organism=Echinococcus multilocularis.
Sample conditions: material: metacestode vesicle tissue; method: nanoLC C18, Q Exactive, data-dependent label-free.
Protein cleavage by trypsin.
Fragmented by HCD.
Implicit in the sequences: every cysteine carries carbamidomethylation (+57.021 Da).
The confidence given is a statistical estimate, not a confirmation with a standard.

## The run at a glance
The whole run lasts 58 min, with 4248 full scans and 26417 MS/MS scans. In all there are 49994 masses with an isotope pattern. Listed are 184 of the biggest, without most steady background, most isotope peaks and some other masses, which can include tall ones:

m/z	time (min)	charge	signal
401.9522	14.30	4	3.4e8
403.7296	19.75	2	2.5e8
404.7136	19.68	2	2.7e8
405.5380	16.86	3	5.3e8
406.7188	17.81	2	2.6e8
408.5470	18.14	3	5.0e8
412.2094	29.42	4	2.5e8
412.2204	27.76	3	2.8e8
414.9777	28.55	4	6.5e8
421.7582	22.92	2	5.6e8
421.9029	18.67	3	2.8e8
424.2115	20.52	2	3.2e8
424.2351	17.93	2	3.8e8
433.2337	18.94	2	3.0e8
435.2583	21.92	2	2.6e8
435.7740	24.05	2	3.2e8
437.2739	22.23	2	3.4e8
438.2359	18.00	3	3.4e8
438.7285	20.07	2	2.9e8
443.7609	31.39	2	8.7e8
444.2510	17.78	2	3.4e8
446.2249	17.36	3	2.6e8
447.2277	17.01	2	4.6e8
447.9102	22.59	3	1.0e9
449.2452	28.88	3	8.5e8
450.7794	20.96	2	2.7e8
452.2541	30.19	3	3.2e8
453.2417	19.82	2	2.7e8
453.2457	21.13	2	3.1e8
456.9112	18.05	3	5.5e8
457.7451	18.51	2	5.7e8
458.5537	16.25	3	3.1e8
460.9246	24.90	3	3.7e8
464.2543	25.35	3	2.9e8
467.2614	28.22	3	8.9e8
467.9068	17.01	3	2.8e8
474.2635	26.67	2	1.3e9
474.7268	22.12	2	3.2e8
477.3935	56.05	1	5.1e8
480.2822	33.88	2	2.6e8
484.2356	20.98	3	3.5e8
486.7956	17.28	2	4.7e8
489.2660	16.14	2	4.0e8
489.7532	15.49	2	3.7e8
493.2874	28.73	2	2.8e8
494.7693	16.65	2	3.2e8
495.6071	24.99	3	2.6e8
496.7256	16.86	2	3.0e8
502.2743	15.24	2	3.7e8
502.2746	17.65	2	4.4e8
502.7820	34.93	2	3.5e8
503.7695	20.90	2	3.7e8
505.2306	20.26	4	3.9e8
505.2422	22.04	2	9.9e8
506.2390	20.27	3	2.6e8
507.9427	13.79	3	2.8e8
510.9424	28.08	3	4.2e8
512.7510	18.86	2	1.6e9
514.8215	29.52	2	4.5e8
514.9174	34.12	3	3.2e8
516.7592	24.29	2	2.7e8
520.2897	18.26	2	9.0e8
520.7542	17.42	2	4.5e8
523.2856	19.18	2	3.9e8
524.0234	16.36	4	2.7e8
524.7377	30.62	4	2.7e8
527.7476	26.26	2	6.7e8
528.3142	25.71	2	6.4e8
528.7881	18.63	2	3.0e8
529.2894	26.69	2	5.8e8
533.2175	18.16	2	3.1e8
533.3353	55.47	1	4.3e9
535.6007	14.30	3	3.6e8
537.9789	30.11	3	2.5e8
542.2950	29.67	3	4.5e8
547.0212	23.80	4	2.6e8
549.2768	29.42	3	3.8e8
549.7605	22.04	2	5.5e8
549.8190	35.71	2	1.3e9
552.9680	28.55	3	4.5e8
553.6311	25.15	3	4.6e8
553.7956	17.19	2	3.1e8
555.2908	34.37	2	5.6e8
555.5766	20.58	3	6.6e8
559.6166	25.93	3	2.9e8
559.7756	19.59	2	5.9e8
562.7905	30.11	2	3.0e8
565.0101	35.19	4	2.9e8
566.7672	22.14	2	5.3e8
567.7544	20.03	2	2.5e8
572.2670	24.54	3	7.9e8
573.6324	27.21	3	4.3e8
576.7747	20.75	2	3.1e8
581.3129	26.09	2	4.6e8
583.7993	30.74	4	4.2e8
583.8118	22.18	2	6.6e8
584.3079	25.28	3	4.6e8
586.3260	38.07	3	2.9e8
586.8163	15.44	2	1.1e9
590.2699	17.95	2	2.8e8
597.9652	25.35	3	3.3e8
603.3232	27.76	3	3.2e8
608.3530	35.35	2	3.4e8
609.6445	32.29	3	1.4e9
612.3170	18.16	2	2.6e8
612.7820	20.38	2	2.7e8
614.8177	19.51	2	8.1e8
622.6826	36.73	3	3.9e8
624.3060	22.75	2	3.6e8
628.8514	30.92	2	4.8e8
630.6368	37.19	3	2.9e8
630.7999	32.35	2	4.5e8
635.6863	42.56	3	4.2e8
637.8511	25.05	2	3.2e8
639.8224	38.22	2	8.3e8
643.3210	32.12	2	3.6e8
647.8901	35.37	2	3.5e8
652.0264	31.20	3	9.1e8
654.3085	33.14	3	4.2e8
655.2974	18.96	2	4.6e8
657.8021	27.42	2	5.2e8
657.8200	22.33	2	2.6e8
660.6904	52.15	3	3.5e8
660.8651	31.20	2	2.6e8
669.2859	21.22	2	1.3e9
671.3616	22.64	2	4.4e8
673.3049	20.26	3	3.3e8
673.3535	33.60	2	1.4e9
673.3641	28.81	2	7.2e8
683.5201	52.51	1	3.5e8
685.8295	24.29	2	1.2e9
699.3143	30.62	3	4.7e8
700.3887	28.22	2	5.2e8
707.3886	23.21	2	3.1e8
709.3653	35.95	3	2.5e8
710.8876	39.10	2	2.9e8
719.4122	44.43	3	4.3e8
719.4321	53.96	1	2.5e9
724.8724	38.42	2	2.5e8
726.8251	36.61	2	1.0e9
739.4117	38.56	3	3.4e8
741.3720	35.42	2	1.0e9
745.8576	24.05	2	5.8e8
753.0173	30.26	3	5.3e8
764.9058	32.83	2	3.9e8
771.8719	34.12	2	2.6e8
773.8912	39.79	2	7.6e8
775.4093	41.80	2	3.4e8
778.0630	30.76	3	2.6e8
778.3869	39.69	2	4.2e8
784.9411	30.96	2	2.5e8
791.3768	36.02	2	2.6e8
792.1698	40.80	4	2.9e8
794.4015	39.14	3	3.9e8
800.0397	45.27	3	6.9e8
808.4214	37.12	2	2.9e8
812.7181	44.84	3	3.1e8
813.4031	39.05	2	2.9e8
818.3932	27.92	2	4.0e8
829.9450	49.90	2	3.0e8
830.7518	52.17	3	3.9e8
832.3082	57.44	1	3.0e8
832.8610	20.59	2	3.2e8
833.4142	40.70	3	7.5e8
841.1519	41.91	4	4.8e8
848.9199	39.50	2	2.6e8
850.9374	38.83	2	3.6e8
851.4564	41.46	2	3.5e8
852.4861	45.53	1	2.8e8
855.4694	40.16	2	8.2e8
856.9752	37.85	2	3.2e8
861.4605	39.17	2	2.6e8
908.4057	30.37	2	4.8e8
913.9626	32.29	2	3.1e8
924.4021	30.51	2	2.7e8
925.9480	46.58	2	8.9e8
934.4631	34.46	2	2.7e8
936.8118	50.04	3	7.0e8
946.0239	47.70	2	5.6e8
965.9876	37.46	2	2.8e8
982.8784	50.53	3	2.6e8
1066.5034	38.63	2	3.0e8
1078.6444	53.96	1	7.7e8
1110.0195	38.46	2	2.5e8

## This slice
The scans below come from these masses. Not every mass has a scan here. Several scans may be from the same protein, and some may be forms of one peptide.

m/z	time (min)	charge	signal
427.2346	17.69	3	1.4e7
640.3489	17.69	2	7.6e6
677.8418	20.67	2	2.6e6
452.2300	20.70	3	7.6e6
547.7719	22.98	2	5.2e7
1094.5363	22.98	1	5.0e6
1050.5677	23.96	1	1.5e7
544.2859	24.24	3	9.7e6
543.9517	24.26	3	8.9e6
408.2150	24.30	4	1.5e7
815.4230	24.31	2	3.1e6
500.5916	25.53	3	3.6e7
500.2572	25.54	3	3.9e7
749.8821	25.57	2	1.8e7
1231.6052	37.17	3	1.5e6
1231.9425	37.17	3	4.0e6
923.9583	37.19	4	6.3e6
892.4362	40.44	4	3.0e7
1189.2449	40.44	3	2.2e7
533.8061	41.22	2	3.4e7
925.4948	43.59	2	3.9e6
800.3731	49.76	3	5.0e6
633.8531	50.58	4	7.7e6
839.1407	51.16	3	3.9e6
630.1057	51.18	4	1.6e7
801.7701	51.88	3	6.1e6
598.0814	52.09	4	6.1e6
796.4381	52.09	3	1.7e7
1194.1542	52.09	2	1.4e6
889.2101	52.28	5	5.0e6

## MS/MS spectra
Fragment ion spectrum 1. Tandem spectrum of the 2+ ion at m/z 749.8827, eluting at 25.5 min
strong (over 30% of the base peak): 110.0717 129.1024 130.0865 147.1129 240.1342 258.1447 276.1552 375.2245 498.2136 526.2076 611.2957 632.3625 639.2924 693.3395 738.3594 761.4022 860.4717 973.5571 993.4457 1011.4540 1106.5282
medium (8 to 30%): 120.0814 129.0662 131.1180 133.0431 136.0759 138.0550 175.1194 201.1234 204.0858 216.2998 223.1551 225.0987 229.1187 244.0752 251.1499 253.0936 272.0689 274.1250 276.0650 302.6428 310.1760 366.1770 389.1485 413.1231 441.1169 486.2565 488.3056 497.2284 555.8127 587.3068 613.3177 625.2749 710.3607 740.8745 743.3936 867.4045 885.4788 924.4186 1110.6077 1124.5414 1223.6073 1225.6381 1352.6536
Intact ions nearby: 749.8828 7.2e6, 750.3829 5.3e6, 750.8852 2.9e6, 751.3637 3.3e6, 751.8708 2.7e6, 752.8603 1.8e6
First choice: ICDHLVEGSLVEK
Match confidence: firm
Interpreted peaks:
110.07	imm(H)
129.10	y1-H2O
130.09	y1-NH3
133.04	imm(C(cam))
147.11	y1
201.12	int SL
223.16	int HL-CO
225.10	int DH-CO
229.12	int VE
251.15	int HL
253.09	int DH
258.14	y2-H2O
274.13	b2
276.07	int CD
276.16	y2
366.18	int DHL
375.22	y3
389.15	b3
413.12	int CDH
488.31	y4
497.23	b9-H2O^2
498.21	a4
526.21	b4
555.81	y10^2
611.30	a5
613.32	y11^2
632.36	y6
639.29	b5
693.34	y12^2
710.36	a6
738.36	b6
740.87	precursor-H2O^2
743.39	y7-H2O
761.40	y7
860.47	y8
867.40	b7
924.42	b8
973.56	y9
993.45	b9-H2O
1011.45	b9
1106.53	b10-H2O
1110.61	y10
1124.54	b10
1223.61	b11
1225.64	y11
1352.65	b12

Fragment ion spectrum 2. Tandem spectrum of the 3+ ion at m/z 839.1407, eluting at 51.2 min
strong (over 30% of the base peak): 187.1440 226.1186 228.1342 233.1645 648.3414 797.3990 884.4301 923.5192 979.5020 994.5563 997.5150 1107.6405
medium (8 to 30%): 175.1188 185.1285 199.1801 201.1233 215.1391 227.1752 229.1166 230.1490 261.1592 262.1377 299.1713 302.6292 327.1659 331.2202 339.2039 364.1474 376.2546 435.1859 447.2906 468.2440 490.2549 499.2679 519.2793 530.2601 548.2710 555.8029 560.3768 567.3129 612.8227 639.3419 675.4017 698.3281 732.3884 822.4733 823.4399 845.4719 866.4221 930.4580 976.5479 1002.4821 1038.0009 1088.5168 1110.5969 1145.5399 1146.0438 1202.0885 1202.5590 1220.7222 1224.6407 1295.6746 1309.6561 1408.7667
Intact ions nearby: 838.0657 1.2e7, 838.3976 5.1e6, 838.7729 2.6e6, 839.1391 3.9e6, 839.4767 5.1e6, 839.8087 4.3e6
First choice: TLMSHQVSILNALIATFDLATKK
Match confidence: firm
Interpreted peaks:
185.13	int AL
187.14	a2
199.18	int IL-CO
201.12	int SI
215.14	b2
227.18	int IL
228.13	int QV
229.12	int DL
230.15	int TK
299.17	int LNA
364.15	int TFD
376.25	y3
435.19	int ATFD
447.29	y4
490.25	b9-H2O^2
555.80	b10^2
560.38	y5
612.82	b11^2
639.34	b12-H2O^2
648.34	b12^2
675.40	y6
698.33	b6
797.40	b7
822.47	y7
866.42	b8-H2O
884.43	b8
923.52	y8
976.55	y9-H2O
979.50	b9-H2O
994.56	y9
997.52	b9
1107.64	y10
1110.60	b10
1220.72	y11
1224.64	b11
1295.67	b12
1408.77	b13

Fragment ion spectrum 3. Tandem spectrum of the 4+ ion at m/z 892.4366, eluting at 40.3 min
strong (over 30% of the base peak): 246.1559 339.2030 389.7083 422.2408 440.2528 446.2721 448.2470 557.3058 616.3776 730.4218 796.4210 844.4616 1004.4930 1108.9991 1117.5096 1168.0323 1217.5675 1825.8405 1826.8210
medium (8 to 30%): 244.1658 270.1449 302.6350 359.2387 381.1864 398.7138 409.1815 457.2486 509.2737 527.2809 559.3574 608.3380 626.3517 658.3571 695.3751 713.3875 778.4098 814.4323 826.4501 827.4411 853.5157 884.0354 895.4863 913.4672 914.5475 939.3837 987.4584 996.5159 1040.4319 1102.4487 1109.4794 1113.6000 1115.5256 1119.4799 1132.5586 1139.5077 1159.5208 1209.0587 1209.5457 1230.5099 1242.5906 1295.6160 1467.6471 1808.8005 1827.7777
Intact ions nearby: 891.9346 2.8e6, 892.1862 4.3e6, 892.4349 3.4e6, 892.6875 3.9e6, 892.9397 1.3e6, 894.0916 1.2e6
First choice: AFPQLTSVSTVVTPSSHPNFGDYQCNNGLSLAR as its M+2 isotope
Match confidence: firm
Interpreted peaks:
246.16	y2
339.20	int PQL
359.24	y3
409.18	int PSSH
440.25	int PQLT
446.27	y4
527.28	int PQLTS
557.31	b5
559.36	y5
616.38	y6
626.35	int PQLTSV
658.36	b6
713.39	y7-NH3
730.42	y7
826.45	b8-H2O
827.44	b8-NH3
844.46	b8
987.46	y9-NH3
1004.49	y9
1109.00	y20-NH3^2
1113.60	b11-H2O
1115.53	y10-NH3
1117.51	y20^2
1132.56	y10
1159.52	y21-NH3^2
1168.03	y21^2
1209.06	y22-NH3^2
1217.57	y22^2
1295.62	y11
1808.80	y16-NH3
1825.84	y16

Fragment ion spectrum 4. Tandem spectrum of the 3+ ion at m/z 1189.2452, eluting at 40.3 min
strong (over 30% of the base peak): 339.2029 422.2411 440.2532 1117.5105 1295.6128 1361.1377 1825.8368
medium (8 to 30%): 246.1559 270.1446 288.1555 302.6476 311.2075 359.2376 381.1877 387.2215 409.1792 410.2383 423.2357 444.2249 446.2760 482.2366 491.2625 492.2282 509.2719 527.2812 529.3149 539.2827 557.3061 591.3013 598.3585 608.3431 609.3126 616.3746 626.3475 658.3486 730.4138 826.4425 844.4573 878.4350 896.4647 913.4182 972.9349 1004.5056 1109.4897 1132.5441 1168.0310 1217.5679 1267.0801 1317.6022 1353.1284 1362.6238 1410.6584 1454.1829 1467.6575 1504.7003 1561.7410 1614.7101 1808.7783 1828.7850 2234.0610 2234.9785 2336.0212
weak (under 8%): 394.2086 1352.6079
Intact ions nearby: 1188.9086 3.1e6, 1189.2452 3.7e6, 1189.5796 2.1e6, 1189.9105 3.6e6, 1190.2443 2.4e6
First choice: AFPQLTSVSTVVTPSSHPNFGDYQCNNGLSLAR as its M+1 isotope
Match confidence: firm
Interpreted peaks:
246.16	y2
270.14	int TSV-H2O
288.16	int TSV
339.20	int PQL
359.24	y3
387.22	int VSTV
409.18	int PSSH
444.22	b4
446.28	y4
527.28	int PQLTS
529.31	a5
557.31	b5
598.36	y6-H2O
616.37	y6
626.35	int PQLTSV
658.35	b6
730.41	y7
826.44	b8-H2O
844.46	b8
913.42	y16^2
972.93	y17-H2O^2
1004.51	y9
1117.51	y20^2
1132.54	y10
1168.03	y21^2
1217.57	y22^2
1267.08	y23^2
1295.61	y11
1317.60	y24^2
1352.61	b25-NH3^2
1361.14	b25^2
1410.66	y12
1454.18	y27^2
1467.66	y13
1504.70	y28^2
1614.71	y14
1808.78	y16-NH3
1825.84	y16

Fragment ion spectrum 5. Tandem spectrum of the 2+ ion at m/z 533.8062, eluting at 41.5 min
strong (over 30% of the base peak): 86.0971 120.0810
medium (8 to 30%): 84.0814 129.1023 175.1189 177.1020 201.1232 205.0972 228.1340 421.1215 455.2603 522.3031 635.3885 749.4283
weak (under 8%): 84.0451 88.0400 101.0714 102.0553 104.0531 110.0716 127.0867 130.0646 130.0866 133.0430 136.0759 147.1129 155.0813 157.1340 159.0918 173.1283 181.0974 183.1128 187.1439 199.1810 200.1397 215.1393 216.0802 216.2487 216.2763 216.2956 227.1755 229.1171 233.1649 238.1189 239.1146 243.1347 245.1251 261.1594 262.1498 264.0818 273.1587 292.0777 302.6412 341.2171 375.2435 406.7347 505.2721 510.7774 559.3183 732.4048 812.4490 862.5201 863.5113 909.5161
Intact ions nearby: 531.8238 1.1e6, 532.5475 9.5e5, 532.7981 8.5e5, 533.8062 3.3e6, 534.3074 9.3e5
First choice: GFINIFISR
Match confidence: firm
Interpreted peaks:
86.10	imm(L/I)
120.08	imm(F)
173.13	int IS-CO
175.12	y1
177.10	a2
183.11	int IS-H2O
200.14	int IN-CO
201.12	int IS
205.10	b2
228.13	int IN
233.16	int FI-CO
245.13	y2-NH3
261.16	int FI
262.15	y2
341.22	int INI
505.27	y4-NH3
522.30	y4
635.39	y5
732.40	y6-NH3
749.43	y6
862.52	y7

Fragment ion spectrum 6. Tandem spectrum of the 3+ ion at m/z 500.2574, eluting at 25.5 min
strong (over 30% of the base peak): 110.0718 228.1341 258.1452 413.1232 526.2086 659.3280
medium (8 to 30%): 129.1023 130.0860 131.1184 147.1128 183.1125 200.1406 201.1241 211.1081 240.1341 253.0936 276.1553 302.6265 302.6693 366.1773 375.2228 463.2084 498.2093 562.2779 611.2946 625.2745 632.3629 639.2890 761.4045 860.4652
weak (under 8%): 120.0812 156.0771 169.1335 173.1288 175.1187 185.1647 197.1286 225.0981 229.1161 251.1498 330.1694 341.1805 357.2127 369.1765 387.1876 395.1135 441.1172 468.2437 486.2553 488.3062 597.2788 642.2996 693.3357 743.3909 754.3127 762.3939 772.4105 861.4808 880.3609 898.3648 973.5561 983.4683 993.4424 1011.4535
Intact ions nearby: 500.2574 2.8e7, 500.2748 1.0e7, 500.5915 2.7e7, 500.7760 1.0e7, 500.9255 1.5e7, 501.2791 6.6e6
The same neutral mass as scan 1, in a different charge state and at about the same time. Recurring here: scan 1's y2, y3, y4, y6, y7, y8, y9 and y12^2.
First choice: ICDHLVEGSLVEK
Match confidence: firm
Interpreted peaks:
110.07	imm(H)
129.10	y1-H2O
130.09	y1-NH3
147.11	y1
258.15	y2-H2O
276.16	y2
357.21	y3-H2O
366.18	int DHL
375.22	y3
387.19	int EGSL
413.12	int CDH
488.31	y4
498.21	a4
526.21	b4
611.29	a5
632.36	y6
639.29	b5
693.34	y12^2
743.39	y7-H2O
761.40	y7
860.47	y8
973.56	y9
993.44	b9-H2O
1011.45	b9
Apparently also in the isolation window: LNIPVGCAR/2 at m/z 500.27, with y1 175.12, b2 228.13, y4 463.21, y5 562.28, y6 659.33, y7 772.41

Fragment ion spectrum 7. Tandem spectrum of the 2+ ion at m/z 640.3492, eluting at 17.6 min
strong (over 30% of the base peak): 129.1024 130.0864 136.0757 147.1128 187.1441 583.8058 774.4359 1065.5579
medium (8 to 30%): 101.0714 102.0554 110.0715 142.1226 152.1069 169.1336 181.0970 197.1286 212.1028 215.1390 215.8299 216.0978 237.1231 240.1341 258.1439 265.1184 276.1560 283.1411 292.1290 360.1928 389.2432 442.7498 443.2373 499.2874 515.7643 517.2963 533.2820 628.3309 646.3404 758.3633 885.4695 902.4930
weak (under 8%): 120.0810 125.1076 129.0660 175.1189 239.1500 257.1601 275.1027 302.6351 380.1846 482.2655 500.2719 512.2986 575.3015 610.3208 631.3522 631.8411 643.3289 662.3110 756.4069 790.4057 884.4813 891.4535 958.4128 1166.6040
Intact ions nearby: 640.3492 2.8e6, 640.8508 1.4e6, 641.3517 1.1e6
First choice: LTYQKEQLEK
Match confidence: firm
Interpreted peaks:
101.07	imm(Q)
102.06	imm(E)
129.10	y1-H2O
130.09	y1-NH3
136.08	imm(Y)
147.11	y1
187.14	a2
197.13	b2-H2O
215.14	b2
237.12	int TY-CO
257.16	int QK
258.14	y2-H2O
265.12	int TY
276.16	y2
292.13	int YQ
360.19	b3-H2O
389.24	y3
442.75	y7-H2O^2
443.24	y7-NH3^2
499.29	y4-H2O
500.27	y4-NH3
517.30	y4
533.28	y8^2
583.81	y9^2
628.33	y5-H2O
631.84	precursor-NH3^2
646.34	y5
774.44	y6
884.48	y7-H2O
885.47	y7-NH3
891.45	b7
902.49	y7
1065.56	y8
1166.60	y9

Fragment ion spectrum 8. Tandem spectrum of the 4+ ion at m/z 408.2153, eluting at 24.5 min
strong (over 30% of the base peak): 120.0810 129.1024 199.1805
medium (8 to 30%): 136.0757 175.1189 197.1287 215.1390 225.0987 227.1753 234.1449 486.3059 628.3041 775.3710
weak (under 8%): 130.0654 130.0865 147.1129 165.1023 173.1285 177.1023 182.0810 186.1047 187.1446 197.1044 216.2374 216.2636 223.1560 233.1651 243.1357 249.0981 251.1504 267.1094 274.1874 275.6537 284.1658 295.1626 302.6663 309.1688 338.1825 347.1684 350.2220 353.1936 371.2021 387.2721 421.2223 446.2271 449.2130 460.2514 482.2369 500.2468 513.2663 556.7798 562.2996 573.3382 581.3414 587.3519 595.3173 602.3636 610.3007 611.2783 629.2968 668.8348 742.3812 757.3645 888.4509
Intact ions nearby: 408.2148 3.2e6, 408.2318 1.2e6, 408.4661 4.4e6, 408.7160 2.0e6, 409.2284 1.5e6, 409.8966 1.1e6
First choice: FKELSHLFQEHSK
Match confidence: firm
Interpreted peaks:
120.08	imm(F)
129.10	y1-H2O
130.09	y1-NH3
147.11	y1
177.10	y3-H2O^2
186.10	y3^2
234.14	y2
338.18	int LSH
353.19	y3-H2O
371.20	y3
482.24	y4-H2O
500.25	y4
513.27	y8^2
556.78	y9^2
610.30	y5-H2O
611.28	y5-NH3
628.30	y5
668.83	y11-H2O^2
742.38	b6
757.36	y6-H2O
775.37	y6
888.45	y7

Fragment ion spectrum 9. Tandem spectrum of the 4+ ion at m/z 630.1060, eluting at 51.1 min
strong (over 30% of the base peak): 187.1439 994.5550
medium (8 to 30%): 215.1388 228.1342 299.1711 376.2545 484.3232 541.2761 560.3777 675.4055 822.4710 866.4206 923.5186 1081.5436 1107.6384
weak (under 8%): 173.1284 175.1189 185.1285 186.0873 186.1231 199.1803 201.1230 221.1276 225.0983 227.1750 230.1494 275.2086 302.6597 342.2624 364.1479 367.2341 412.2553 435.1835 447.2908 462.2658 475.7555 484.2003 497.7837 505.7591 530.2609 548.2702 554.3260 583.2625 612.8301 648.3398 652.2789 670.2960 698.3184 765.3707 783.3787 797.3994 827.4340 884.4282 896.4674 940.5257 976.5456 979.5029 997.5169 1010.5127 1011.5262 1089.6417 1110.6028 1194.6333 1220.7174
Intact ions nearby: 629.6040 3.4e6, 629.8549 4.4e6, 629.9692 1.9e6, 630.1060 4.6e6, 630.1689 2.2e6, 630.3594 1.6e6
First choice: TLMSHQVSILNALIATFDLATKK as its M+2 isotope
Match confidence: firm
Interpreted peaks:
173.13	int SI-CO
185.13	int AL
186.09	int NA
187.14	a2
199.18	int IL-CO
201.12	int SI
215.14	b2
225.10	int SH
227.18	int IL
228.13	int QV
230.15	int TK
275.21	y2
299.17	int LNA
364.15	int TFD
376.25	y3
412.26	int ILNA
435.18	int ATFD
447.29	y4
462.27	y8^2
484.20	int MSHQ
497.78	y9^2
554.33	y10^2
560.38	y5
612.83	b11^2
648.34	b12^2
675.41	y6
698.32	b6
797.40	b7
822.47	y7
866.42	b8-H2O
884.43	b8
923.52	y8
976.55	y9-H2O
979.50	b9-H2O
994.56	y9
997.52	b9
1089.64	y10-H2O
1107.64	y10
1110.60	b10
1220.72	y11

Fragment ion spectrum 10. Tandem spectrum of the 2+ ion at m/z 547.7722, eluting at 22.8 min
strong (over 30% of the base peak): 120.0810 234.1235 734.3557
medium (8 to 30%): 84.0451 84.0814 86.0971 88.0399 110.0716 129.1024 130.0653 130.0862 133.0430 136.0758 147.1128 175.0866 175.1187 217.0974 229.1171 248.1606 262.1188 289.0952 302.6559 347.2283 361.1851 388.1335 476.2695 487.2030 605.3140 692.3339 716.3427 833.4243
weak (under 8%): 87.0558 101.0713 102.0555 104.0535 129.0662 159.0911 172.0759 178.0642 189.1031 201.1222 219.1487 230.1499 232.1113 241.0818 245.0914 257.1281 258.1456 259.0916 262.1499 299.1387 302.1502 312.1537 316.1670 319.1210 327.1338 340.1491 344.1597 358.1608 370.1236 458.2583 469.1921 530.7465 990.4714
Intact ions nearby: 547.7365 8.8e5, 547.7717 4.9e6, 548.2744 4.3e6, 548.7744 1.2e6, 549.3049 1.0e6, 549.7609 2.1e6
First choice: NFVEEEVTK
Match confidence: firm
Interpreted peaks:
84.05	imm(E-H2O)
84.08	imm(K-NH3)
87.06	a1
102.06	imm(E)
120.08	imm(F)
129.10	y1-H2O
130.09	y1-NH3
147.11	y1
201.12	int VT
229.12	int VE
230.15	y2-H2O
234.12	a2
241.08	int EE-H2O
245.09	b2-NH3
248.16	y2
259.09	int EE
262.12	b2
340.15	int VEE-H2O
344.16	b3-NH3
347.23	y3
358.16	int VEE
361.19	b3
370.12	int EEE-H2O
388.13	int EEE
458.26	y4-H2O
476.27	y4
487.20	int VEEE
605.31	y5
716.34	y6-H2O
734.36	y6
833.42	y7

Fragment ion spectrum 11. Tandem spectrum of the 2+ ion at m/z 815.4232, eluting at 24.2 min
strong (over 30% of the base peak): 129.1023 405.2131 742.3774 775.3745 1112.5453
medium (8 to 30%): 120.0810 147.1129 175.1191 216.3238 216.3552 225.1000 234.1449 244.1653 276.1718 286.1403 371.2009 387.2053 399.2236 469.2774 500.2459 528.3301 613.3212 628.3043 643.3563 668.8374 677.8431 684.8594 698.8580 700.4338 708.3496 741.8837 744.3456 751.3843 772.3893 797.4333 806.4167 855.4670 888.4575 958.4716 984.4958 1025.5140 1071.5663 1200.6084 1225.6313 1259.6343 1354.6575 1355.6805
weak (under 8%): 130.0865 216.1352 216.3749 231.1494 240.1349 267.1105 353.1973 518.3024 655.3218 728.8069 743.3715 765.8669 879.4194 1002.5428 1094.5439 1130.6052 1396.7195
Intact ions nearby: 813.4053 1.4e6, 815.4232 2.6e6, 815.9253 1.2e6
The same neutral mass as scan 8, in a different charge state and at about the same time. The peaks in common include scan 8's b6, y1, y2, y3, y4, y5, y6 and y7.
First choice: FKELSHLFQEHSK
Match confidence: firm
Interpreted peaks:
120.08	imm(F)
129.10	y1-H2O
130.09	y1-NH3
147.11	y1
216.14	y2-H2O
225.10	int SH
234.14	y2
267.11	int EH
276.17	b2
353.20	y3-H2O
371.20	y3
387.21	b3-H2O
405.21	b3
500.25	y4
518.30	b4
613.32	y10^2
628.30	y5
668.84	y11-H2O^2
677.84	y11^2
698.86	b11^2
741.88	y12^2
742.38	b6
775.37	y6
806.42	precursor-H2O^2
855.47	b7
888.46	y7
1002.54	b8
1025.51	y8
1094.54	y9-H2O
1112.55	y9
1130.61	b9
1225.63	y10
1259.63	b10
1354.66	y11
1396.72	b11

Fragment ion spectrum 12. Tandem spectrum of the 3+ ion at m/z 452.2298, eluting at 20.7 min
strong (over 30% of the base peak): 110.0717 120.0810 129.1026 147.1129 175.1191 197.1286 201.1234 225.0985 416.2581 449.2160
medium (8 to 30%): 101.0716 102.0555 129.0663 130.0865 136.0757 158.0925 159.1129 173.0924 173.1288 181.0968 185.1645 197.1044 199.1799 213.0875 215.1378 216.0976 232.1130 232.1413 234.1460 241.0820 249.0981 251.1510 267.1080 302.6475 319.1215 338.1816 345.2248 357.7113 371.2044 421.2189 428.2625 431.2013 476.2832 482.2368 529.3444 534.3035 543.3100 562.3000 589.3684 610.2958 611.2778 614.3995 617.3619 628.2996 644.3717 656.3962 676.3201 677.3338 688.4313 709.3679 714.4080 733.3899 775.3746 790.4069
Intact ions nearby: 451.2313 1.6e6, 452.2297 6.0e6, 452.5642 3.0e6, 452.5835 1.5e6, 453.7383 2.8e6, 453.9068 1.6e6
Relative to scan 11, this peptide measures about 275.16 Da lighter. The peaks in common include scan 11's y1, y2, y3, y5 and y6.
First choice: ELSHLFQEHSK
Match confidence: firm
Interpreted peaks:
101.07	imm(Q)
102.06	a1
110.07	imm(H)
120.08	imm(F)
129.10	y1-H2O
130.09	y1-NH3
147.11	y1
215.14	a2
234.15	y2
338.18	int LSH
371.20	y3
449.22	b4-H2O
482.24	y4-H2O
562.30	b5-H2O
610.30	y5-H2O
611.28	y5-NH3
628.30	y5
709.37	b6-H2O
775.37	y6

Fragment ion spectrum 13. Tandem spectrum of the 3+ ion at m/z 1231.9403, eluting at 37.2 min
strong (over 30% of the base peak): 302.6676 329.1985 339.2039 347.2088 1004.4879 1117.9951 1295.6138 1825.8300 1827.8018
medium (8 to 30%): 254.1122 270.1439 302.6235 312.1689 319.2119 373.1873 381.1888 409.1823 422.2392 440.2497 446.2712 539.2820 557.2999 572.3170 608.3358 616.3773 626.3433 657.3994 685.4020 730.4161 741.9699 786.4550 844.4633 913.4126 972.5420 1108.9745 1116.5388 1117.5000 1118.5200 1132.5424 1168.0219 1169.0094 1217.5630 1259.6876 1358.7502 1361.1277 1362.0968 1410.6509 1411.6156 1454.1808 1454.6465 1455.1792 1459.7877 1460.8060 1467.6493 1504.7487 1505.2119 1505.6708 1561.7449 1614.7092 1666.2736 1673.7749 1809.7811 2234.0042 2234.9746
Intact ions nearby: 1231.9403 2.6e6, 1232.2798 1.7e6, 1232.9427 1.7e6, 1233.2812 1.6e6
First choice: KAFPQLTSVSTVVTPSSHPNFGDYQCNNGLSLAR as its M+1 isotope
Match confidence: firm
Interpreted peaks:
319.21	a3
329.20	b3-H2O
339.20	int PQL
347.21	b3
373.19	int FPQ
409.18	int PSSH
440.25	int PQLT
446.27	y4
572.32	b5
616.38	y6
626.34	int PQLTSV
685.40	b6
730.42	y7
786.46	b7
844.46	y8
913.41	y16^2
972.54	b9
1004.49	y9
1108.97	y20-NH3^2
1117.50	y20^2
1118.00	y20^2 isotope
1132.54	y10
1168.02	y21^2
1217.56	y22^2
1259.69	b12
1295.61	y11
1358.75	b13
1361.13	y25^2
1410.65	y12
1454.18	y27^2
1459.79	b14
1467.65	y13
1614.71	y14
1673.77	y31^2
1825.83	y16
2234.00	y20

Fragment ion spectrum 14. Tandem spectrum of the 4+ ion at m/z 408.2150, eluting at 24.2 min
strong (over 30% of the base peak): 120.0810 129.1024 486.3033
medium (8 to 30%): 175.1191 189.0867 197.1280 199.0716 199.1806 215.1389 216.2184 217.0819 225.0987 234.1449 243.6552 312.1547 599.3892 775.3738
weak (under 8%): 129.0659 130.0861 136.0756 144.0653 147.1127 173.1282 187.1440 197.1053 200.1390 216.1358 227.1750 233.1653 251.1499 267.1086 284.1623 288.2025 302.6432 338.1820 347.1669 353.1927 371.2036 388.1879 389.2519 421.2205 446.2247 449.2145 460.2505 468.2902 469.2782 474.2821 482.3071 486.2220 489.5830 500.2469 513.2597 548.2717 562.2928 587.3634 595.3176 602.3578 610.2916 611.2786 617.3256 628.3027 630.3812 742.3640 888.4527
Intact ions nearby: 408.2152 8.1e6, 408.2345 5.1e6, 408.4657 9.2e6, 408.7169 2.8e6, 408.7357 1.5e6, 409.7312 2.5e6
The same neutral mass as scan 11, at another charge and at about the same time. Shared peaks include that scan's y1, y2, y3, y4, y5, y6 and y7.
First choice: FKELSHLFQEHSK
Match confidence: firm
Interpreted peaks:
120.08	imm(F)
129.10	y1-H2O
130.09	y1-NH3
147.11	y1
216.14	y2-H2O
234.14	y2
338.18	int LSH
353.19	y3-H2O
371.20	y3
388.19	y6^2
500.25	y4
513.26	y8^2
548.27	y9-NH3^2
610.29	y5-H2O
611.28	y5-NH3
628.30	y5
742.36	b12^2
775.37	y6
888.45	y7

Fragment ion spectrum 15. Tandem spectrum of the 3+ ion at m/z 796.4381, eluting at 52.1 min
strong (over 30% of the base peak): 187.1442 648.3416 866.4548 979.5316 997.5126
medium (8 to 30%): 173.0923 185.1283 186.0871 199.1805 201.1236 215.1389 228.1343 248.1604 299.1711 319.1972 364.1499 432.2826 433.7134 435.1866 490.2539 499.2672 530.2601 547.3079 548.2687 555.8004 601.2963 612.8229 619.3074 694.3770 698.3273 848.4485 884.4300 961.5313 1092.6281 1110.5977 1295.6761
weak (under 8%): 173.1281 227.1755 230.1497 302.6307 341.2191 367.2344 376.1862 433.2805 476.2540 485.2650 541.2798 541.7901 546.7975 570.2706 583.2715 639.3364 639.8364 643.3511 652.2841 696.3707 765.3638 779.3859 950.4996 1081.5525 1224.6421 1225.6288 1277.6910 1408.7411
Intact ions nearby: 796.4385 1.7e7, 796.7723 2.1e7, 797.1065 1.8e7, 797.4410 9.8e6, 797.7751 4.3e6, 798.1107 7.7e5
Compared with scan 2, the neutral mass is about 128.11 Da lighter. Recurring here: scan 2's b8, b9, b10, b10^2, b11, b11^2, b12 and b12^2. Moved by the same mass: scan 2's y6 to 547.31 (y5 here), y7 to 694.38 (y6 here), y9 to 866.45 (y8 here), y11 to 1092.63 (y10 here).
First choice: TLMSHQVSILNALIATFDLATK
Match confidence: firm
Interpreted peaks:
173.09	int AT
173.13	int SI-CO
185.13	int AL
186.09	int NA
187.14	a2
199.18	int IL-CO
201.12	int SI
215.14	b2
227.18	int IL
228.13	int QV
230.15	y2-H2O
248.16	y2
299.17	int LNA
319.20	y3
341.22	int ILN
364.15	int TFD
376.19	int FDL
432.28	y4
433.71	b8-H2O^2
435.19	int ATFD
490.25	b9-H2O^2
546.80	b10-H2O^2
547.31	y5
555.80	b10^2
570.27	b5
612.82	b11^2
639.34	b12-H2O^2
639.84	b12-H2O^2 isotope
648.34	b12^2
694.38	y6
696.37	b13-NH3^2
698.33	b6
779.39	b7-H2O
848.45	y8-H2O
866.45	y8
884.43	b8
961.53	y9-H2O
997.51	b9
1092.63	y10
1110.60	b10
1224.64	b11
1295.68	b12

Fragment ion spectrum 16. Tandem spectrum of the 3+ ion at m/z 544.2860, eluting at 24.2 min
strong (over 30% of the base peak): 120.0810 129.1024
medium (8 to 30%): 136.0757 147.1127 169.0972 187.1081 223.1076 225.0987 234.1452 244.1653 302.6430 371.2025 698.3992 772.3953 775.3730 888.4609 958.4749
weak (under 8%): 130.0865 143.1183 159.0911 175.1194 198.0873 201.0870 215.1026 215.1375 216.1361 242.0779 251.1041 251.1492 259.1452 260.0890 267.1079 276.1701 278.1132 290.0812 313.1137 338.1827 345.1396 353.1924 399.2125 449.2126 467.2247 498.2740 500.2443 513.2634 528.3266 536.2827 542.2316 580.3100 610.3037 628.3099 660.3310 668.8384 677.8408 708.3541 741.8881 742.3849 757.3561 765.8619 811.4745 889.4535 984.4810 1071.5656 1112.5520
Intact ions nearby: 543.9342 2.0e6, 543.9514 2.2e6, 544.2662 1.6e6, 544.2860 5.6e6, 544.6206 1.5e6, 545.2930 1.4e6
First choice: FKELSHLFQEHSK as its M+1 isotope
Match confidence: firm
Interpreted peaks:
120.08	imm(F)
129.10	y1-H2O
130.09	y1-NH3
147.11	y1
216.14	y2-H2O
234.15	y2
259.15	b2-NH3
276.17	b2
338.18	int LSH
353.19	y3-H2O
371.20	y3
467.22	int ELSH
500.24	y4
513.26	y8^2
542.23	int FQEH
610.30	y5-H2O
628.31	y5
668.84	y11-H2O^2
677.84	y11^2
741.89	y12^2
742.38	b6
757.36	y6-H2O
775.37	y6
888.46	y7
1112.55	y9

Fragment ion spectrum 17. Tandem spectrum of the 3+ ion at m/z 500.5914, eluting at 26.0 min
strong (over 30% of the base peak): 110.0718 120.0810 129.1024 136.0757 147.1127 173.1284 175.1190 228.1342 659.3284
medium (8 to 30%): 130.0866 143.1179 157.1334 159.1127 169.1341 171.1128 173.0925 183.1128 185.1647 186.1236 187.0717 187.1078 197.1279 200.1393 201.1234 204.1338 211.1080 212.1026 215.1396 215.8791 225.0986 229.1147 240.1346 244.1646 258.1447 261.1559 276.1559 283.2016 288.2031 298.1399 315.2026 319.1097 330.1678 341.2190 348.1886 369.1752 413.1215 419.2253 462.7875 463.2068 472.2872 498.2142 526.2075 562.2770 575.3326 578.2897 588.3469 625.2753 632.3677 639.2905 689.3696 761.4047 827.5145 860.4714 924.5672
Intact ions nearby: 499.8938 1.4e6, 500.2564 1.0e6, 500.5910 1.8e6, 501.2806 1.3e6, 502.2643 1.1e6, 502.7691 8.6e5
First choice: ICDHLVEGSLVEK as its M+1 isotope
Match confidence: firm
Interpreted peaks:
110.07	imm(H)
129.10	y1-H2O
130.09	y1-NH3
147.11	y1
258.14	y2-H2O
276.16	y2
498.21	a4
526.21	b4
575.33	y5
632.37	y6
639.29	b5
761.40	y7
860.47	y8

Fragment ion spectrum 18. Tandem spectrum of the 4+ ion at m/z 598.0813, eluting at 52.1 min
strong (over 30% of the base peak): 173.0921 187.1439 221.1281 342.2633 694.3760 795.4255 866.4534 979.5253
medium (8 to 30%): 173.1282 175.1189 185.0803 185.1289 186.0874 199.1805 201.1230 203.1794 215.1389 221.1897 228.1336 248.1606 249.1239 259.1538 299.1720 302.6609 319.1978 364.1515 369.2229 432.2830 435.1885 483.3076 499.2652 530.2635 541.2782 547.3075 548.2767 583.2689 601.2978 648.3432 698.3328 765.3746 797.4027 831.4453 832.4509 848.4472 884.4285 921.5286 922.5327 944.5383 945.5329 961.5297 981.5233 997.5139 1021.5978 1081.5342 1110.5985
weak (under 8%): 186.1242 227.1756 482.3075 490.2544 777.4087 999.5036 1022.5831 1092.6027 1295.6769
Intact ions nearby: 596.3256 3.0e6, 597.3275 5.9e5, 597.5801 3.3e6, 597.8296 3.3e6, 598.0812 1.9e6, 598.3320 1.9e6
First choice: TLMSHQVSILNALIATFDLATK as its M+2 isotope
Match confidence: firm
Interpreted peaks:
173.09	int AT
173.13	int SI-CO
185.13	int AL
186.09	int NA
187.14	a2
199.18	int IL-CO
201.12	int SI
215.14	b2
221.13	int TF-CO
227.18	int IL
228.13	int QV
248.16	y2
249.12	int TF
299.17	int LNA
319.20	y3
364.15	int TFD
432.28	y4
435.19	int ATFD
490.25	b9-H2O^2
499.27	b9^2
547.31	y5
648.34	b12^2
694.38	y6
698.33	b6
777.41	y7-H2O
795.43	y7
797.40	b7
848.45	y8-H2O
866.45	y8
884.43	b8
961.53	y9-H2O
997.51	b9
1110.60	b10
1295.68	b12

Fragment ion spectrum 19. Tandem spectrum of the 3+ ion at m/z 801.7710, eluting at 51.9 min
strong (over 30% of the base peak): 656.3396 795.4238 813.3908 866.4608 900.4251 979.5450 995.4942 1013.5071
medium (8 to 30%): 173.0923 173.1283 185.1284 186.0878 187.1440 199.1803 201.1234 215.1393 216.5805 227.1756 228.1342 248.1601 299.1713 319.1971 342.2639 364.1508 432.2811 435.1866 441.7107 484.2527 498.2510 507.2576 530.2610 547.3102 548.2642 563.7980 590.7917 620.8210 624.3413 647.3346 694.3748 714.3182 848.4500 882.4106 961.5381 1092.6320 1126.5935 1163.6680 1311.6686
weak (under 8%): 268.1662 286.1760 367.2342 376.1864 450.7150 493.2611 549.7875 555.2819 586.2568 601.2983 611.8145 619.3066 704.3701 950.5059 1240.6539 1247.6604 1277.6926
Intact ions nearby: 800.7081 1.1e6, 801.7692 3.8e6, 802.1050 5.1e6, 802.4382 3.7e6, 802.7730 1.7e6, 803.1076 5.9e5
Compared with scan 15, this peptide measures about 16.00 Da heavier. Shared peaks include scan 15's b2, y2, y3, y4, y5, y6, y8 and y10. Moved by the same mass: that scan's b5 to 586.26, b6 to 714.32, b8 to 900.43, b9 to 1013.51, b10 to 1126.59.
First choice: TLM(+15.99)SHQVSILNALIATFDLATK
Match confidence: firm
Interpreted peaks:
173.09	int AT
173.13	int SI-CO
185.13	int AL
186.09	int NA
187.14	a2
199.18	int IL-CO
201.12	int SI
215.14	b2
227.18	int IL
228.13	int QV
248.16	y2
268.17	int IAT-H2O
286.18	int IAT
299.17	int LNA
319.20	y3
364.15	int TFD
376.19	int FDL
432.28	y4
435.19	int ATFD
441.71	b8-H2O^2
450.72	b8^2
498.25	b9-H2O^2
507.26	b9^2
547.31	y5
555.28	b10-NH3^2
563.80	b10^2
586.26	b5
611.81	b11-H2O^2
620.82	b11^2
647.33	b12-H2O^2
656.34	b12^2
694.37	y6
704.37	b13-NH3^2
714.32	b6
795.42	y7
813.39	b7
848.45	y8-H2O
866.46	y8
882.41	b8-H2O
900.43	b8
961.54	y9-H2O
979.55	y9
995.49	b9-H2O
1013.51	b9
1092.63	y10
1126.59	b10
1163.67	y11
1277.69	y12
1311.67	b12

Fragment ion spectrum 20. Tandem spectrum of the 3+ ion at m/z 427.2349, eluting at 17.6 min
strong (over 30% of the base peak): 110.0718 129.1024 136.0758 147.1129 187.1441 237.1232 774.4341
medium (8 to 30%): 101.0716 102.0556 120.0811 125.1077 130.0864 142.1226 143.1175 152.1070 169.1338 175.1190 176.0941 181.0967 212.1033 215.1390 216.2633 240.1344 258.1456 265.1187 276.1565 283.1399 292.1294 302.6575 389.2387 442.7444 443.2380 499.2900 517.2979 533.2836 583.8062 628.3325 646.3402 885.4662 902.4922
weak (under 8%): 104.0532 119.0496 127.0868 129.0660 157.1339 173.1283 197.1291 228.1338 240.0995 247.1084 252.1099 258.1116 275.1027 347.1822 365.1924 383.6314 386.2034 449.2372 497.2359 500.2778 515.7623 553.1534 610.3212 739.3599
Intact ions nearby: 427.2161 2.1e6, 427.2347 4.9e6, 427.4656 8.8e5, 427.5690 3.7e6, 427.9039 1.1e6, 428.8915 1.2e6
The same neutral mass as scan 7, at another charge and at about the same time. Shared peaks include scan 7's y2, y3, y4, y5, y6, y7, y8^2 and y9^2.
First choice: LTYQKEQLEK
Match confidence: firm
Interpreted peaks:
101.07	imm(Q)
102.06	imm(E)
129.10	y1-H2O
130.09	y1-NH3
136.08	imm(Y)
147.11	y1
187.14	a2
197.13	b2-H2O
215.14	b2
237.12	int TY-CO
247.11	int TY-H2O
258.15	y2-H2O
265.12	int TY
276.16	y2
292.13	int YQ
386.20	int QKE
389.24	y3
442.74	y7-H2O^2
443.24	y7-NH3^2
499.29	y4-H2O
517.30	y4
533.28	y8^2
583.81	y9^2
628.33	y5-H2O
646.34	y5
774.43	y6
885.47	y7-NH3
902.49	y7

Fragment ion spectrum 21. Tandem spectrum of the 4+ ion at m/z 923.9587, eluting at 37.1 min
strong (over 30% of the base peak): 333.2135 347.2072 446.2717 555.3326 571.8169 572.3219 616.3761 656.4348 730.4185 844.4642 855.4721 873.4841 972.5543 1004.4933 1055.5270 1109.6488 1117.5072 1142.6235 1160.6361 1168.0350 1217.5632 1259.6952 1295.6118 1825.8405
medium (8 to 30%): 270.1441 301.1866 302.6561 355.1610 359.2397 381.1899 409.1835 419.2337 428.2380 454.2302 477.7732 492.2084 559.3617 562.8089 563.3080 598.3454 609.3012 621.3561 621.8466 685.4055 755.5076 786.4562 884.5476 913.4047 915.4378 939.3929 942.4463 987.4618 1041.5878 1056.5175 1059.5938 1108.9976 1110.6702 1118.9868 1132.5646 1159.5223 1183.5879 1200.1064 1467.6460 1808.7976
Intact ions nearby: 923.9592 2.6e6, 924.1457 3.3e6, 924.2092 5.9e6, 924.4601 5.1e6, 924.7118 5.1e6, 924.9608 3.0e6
First choice: KAFPQLTSVSTVVTPSSHPNFGDYQCNNGLSLAR
Match confidence: firm
Interpreted peaks:
347.21	b3
359.24	y3
409.18	int PSSH
428.24	b8-H2O^2
446.27	y4
477.77	b9-H2O^2
559.36	y5
571.82	b11-H2O^2
572.32	b5
616.38	y6
621.36	b12-H2O^2
621.85	b12-NH3^2
685.41	b6
730.42	y7
786.46	b7
844.46	y8
855.47	b8-H2O
873.48	b8
913.40	y16^2
972.55	b9
987.46	y9-NH3
1004.49	y9
1041.59	b10-H2O
1059.59	b10
1109.00	y20-NH3^2
1117.51	y20^2
1132.56	y10
1142.62	b11-H2O
1159.52	y21-NH3^2
1160.64	b11
1168.04	y21^2
1217.56	y22^2
1259.70	b12
1295.61	y11
1467.65	y13
1808.80	y16-NH3
1825.84	y16

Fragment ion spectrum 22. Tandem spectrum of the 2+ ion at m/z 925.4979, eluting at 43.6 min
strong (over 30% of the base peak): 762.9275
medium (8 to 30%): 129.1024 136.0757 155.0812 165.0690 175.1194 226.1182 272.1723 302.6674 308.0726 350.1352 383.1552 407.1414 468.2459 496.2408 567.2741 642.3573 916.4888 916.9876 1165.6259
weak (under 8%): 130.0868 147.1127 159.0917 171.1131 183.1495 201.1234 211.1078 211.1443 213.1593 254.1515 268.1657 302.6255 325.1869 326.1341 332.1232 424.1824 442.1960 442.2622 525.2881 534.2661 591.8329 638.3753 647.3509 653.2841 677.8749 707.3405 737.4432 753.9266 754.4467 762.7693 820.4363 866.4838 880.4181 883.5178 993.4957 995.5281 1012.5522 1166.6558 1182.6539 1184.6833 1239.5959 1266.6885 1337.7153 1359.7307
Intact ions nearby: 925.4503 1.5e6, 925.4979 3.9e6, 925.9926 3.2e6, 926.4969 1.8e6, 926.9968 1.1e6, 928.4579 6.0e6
First choice: (-17.03)-QVDGLATGLEEVINRPR
Match confidence: good
Interpreted peaks:
171.11	int GL
175.12	y1
211.11	b2
213.16	int VI
272.17	y2
326.13	b3
383.16	b4
468.25	a5
496.24	b5
525.29	y4-NH3
567.27	b6
591.83	y10^2
638.38	y5-NH3
642.36	y11^2
677.87	y12^2
707.34	b8-H2O
737.44	y6-NH3
753.93	y14-H2O^2
762.93	y14^2
820.44	y15^2
866.48	y7-NH3
883.52	y7
916.49	precursor-H2O^2
916.99	precursor-H2O^2 isotope
995.53	y8-NH3
1012.55	y8
1165.63	y10-NH3
1182.65	y10
1266.69	y11-NH3
1337.72	y12-NH3

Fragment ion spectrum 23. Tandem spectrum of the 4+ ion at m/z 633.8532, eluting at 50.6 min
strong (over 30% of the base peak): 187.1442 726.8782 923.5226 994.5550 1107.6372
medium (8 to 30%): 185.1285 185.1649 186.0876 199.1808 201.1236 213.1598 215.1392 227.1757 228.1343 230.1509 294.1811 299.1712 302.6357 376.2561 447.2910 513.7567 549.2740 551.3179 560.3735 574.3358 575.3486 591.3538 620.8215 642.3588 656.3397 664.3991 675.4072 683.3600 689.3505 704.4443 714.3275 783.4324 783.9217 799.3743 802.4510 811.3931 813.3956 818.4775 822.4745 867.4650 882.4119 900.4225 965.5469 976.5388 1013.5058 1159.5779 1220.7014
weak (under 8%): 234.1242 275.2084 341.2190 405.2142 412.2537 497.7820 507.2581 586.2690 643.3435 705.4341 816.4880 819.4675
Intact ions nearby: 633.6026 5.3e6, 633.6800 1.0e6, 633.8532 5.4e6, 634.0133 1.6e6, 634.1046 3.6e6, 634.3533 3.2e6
First choice: TLM(+15.99)SHQVSILNALIATFDLATKK as its M+1 isotope
Match confidence: firm
Interpreted peaks:
185.13	int AL
186.09	int NA
187.14	a2
199.18	int IL-CO
201.12	int SI
215.14	b2
227.18	int IL
228.13	int QV
230.15	int TK
275.21	y2
299.17	int LNA
341.22	int ILN
376.26	y3
412.25	int ILNA
447.29	y4
497.78	y9^2
507.26	b9^2
560.37	y5
586.27	b5
620.82	b11^2
656.34	b12^2
675.41	y6
714.33	b6
813.40	b7
816.49	y15^2
822.47	y7
882.41	b8-H2O
900.42	b8
923.52	y8
976.54	y9-H2O
994.56	y9
1013.51	b9
1107.64	y10

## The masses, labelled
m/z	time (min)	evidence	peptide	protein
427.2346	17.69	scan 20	LTYQKEQLEK	arginine--tRNA ligase (A0A068XVN0)
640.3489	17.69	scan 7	LTYQKEQLEK	arginine--tRNA ligase (A0A068XVN0)
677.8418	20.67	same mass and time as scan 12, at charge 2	ELSHLFQEHSK	arginine--tRNA ligase (A0A068XVN0)
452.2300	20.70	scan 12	ELSHLFQEHSK	arginine--tRNA ligase (A0A068XVN0)
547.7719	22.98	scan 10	NFVEEEVTK	arginine--tRNA ligase (A0A068XVN0)
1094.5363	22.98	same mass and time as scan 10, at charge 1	NFVEEEVTK	arginine--tRNA ligase (A0A068XVN0)
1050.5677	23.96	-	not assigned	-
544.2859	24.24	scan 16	FKELSHLFQEHSK as its M+1 isotope	arginine--tRNA ligase (A0A068XVN0)
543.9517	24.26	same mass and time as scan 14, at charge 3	FKELSHLFQEHSK	arginine--tRNA ligase (A0A068XVN0)
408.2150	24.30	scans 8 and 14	FKELSHLFQEHSK	arginine--tRNA ligase (A0A068XVN0)
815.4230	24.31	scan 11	FKELSHLFQEHSK	arginine--tRNA ligase (A0A068XVN0)
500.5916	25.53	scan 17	ICDHLVEGSLVEK as its M+1 isotope	arginine--tRNA ligase (A0A068XVN0)
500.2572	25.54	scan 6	ICDHLVEGSLVEK	arginine--tRNA ligase (A0A068XVN0)
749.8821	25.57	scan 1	ICDHLVEGSLVEK	arginine--tRNA ligase (A0A068XVN0)
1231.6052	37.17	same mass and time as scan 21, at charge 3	KAFPQLTSVSTVVTPSSHPNFGDYQCNNGLSLAR	arginine--tRNA ligase (A0A068XVN0)
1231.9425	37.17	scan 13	KAFPQLTSVSTVVTPSSHPNFGDYQCNNGLSLAR as its M+1 isotope	arginine--tRNA ligase (A0A068XVN0)
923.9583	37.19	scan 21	KAFPQLTSVSTVVTPSSHPNFGDYQCNNGLSLAR	arginine--tRNA ligase (A0A068XVN0)
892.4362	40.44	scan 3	AFPQLTSVSTVVTPSSHPNFGDYQCNNGLSLAR as its M+2 isotope	arginine--tRNA ligase (A0A068XVN0)
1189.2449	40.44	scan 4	AFPQLTSVSTVVTPSSHPNFGDYQCNNGLSLAR as its M+1 isotope	arginine--tRNA ligase (A0A068XVN0)
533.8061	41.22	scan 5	GFINIFISR	arginine--tRNA ligase (A0A068XVN0)
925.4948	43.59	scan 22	(-17.03)-QVDGLATGLEEVINRPR	arginine--tRNA ligase (A0A068XVN0)
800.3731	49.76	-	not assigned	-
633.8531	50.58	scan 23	TLM(+15.99)SHQVSILNALIATFDLATKK as its M+1 isotope	arginine--tRNA ligase (A0A068XVN0)
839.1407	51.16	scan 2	TLMSHQVSILNALIATFDLATKK	arginine--tRNA ligase (A0A068XVN0)
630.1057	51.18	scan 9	TLMSHQVSILNALIATFDLATKK as its M+2 isotope	arginine--tRNA ligase (A0A068XVN0)
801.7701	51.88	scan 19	TLM(+15.99)SHQVSILNALIATFDLATK	arginine--tRNA ligase (A0A068XVN0)
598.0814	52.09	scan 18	TLMSHQVSILNALIATFDLATK as its M+2 isotope	arginine--tRNA ligase (A0A068XVN0)
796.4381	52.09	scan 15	TLMSHQVSILNALIATFDLATK	arginine--tRNA ligase (A0A068XVN0)
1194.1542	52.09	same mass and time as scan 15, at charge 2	TLMSHQVSILNALIATFDLATK	arginine--tRNA ligase (A0A068XVN0)
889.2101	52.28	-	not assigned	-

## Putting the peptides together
- Scans 1, 2, 3, 4, 5, 6, 7, 8, 9, 10, 11, 12, 13, 14, 15, 16, 17, 18, 19, 20, 21, 22 and 23: 11 peptides of arginine--tRNA ligase (EmuJ_000348100, A0A068XVN0). These scans cover residues 22-61, 69-124, 142-154 and 161-178 of its 660 residues.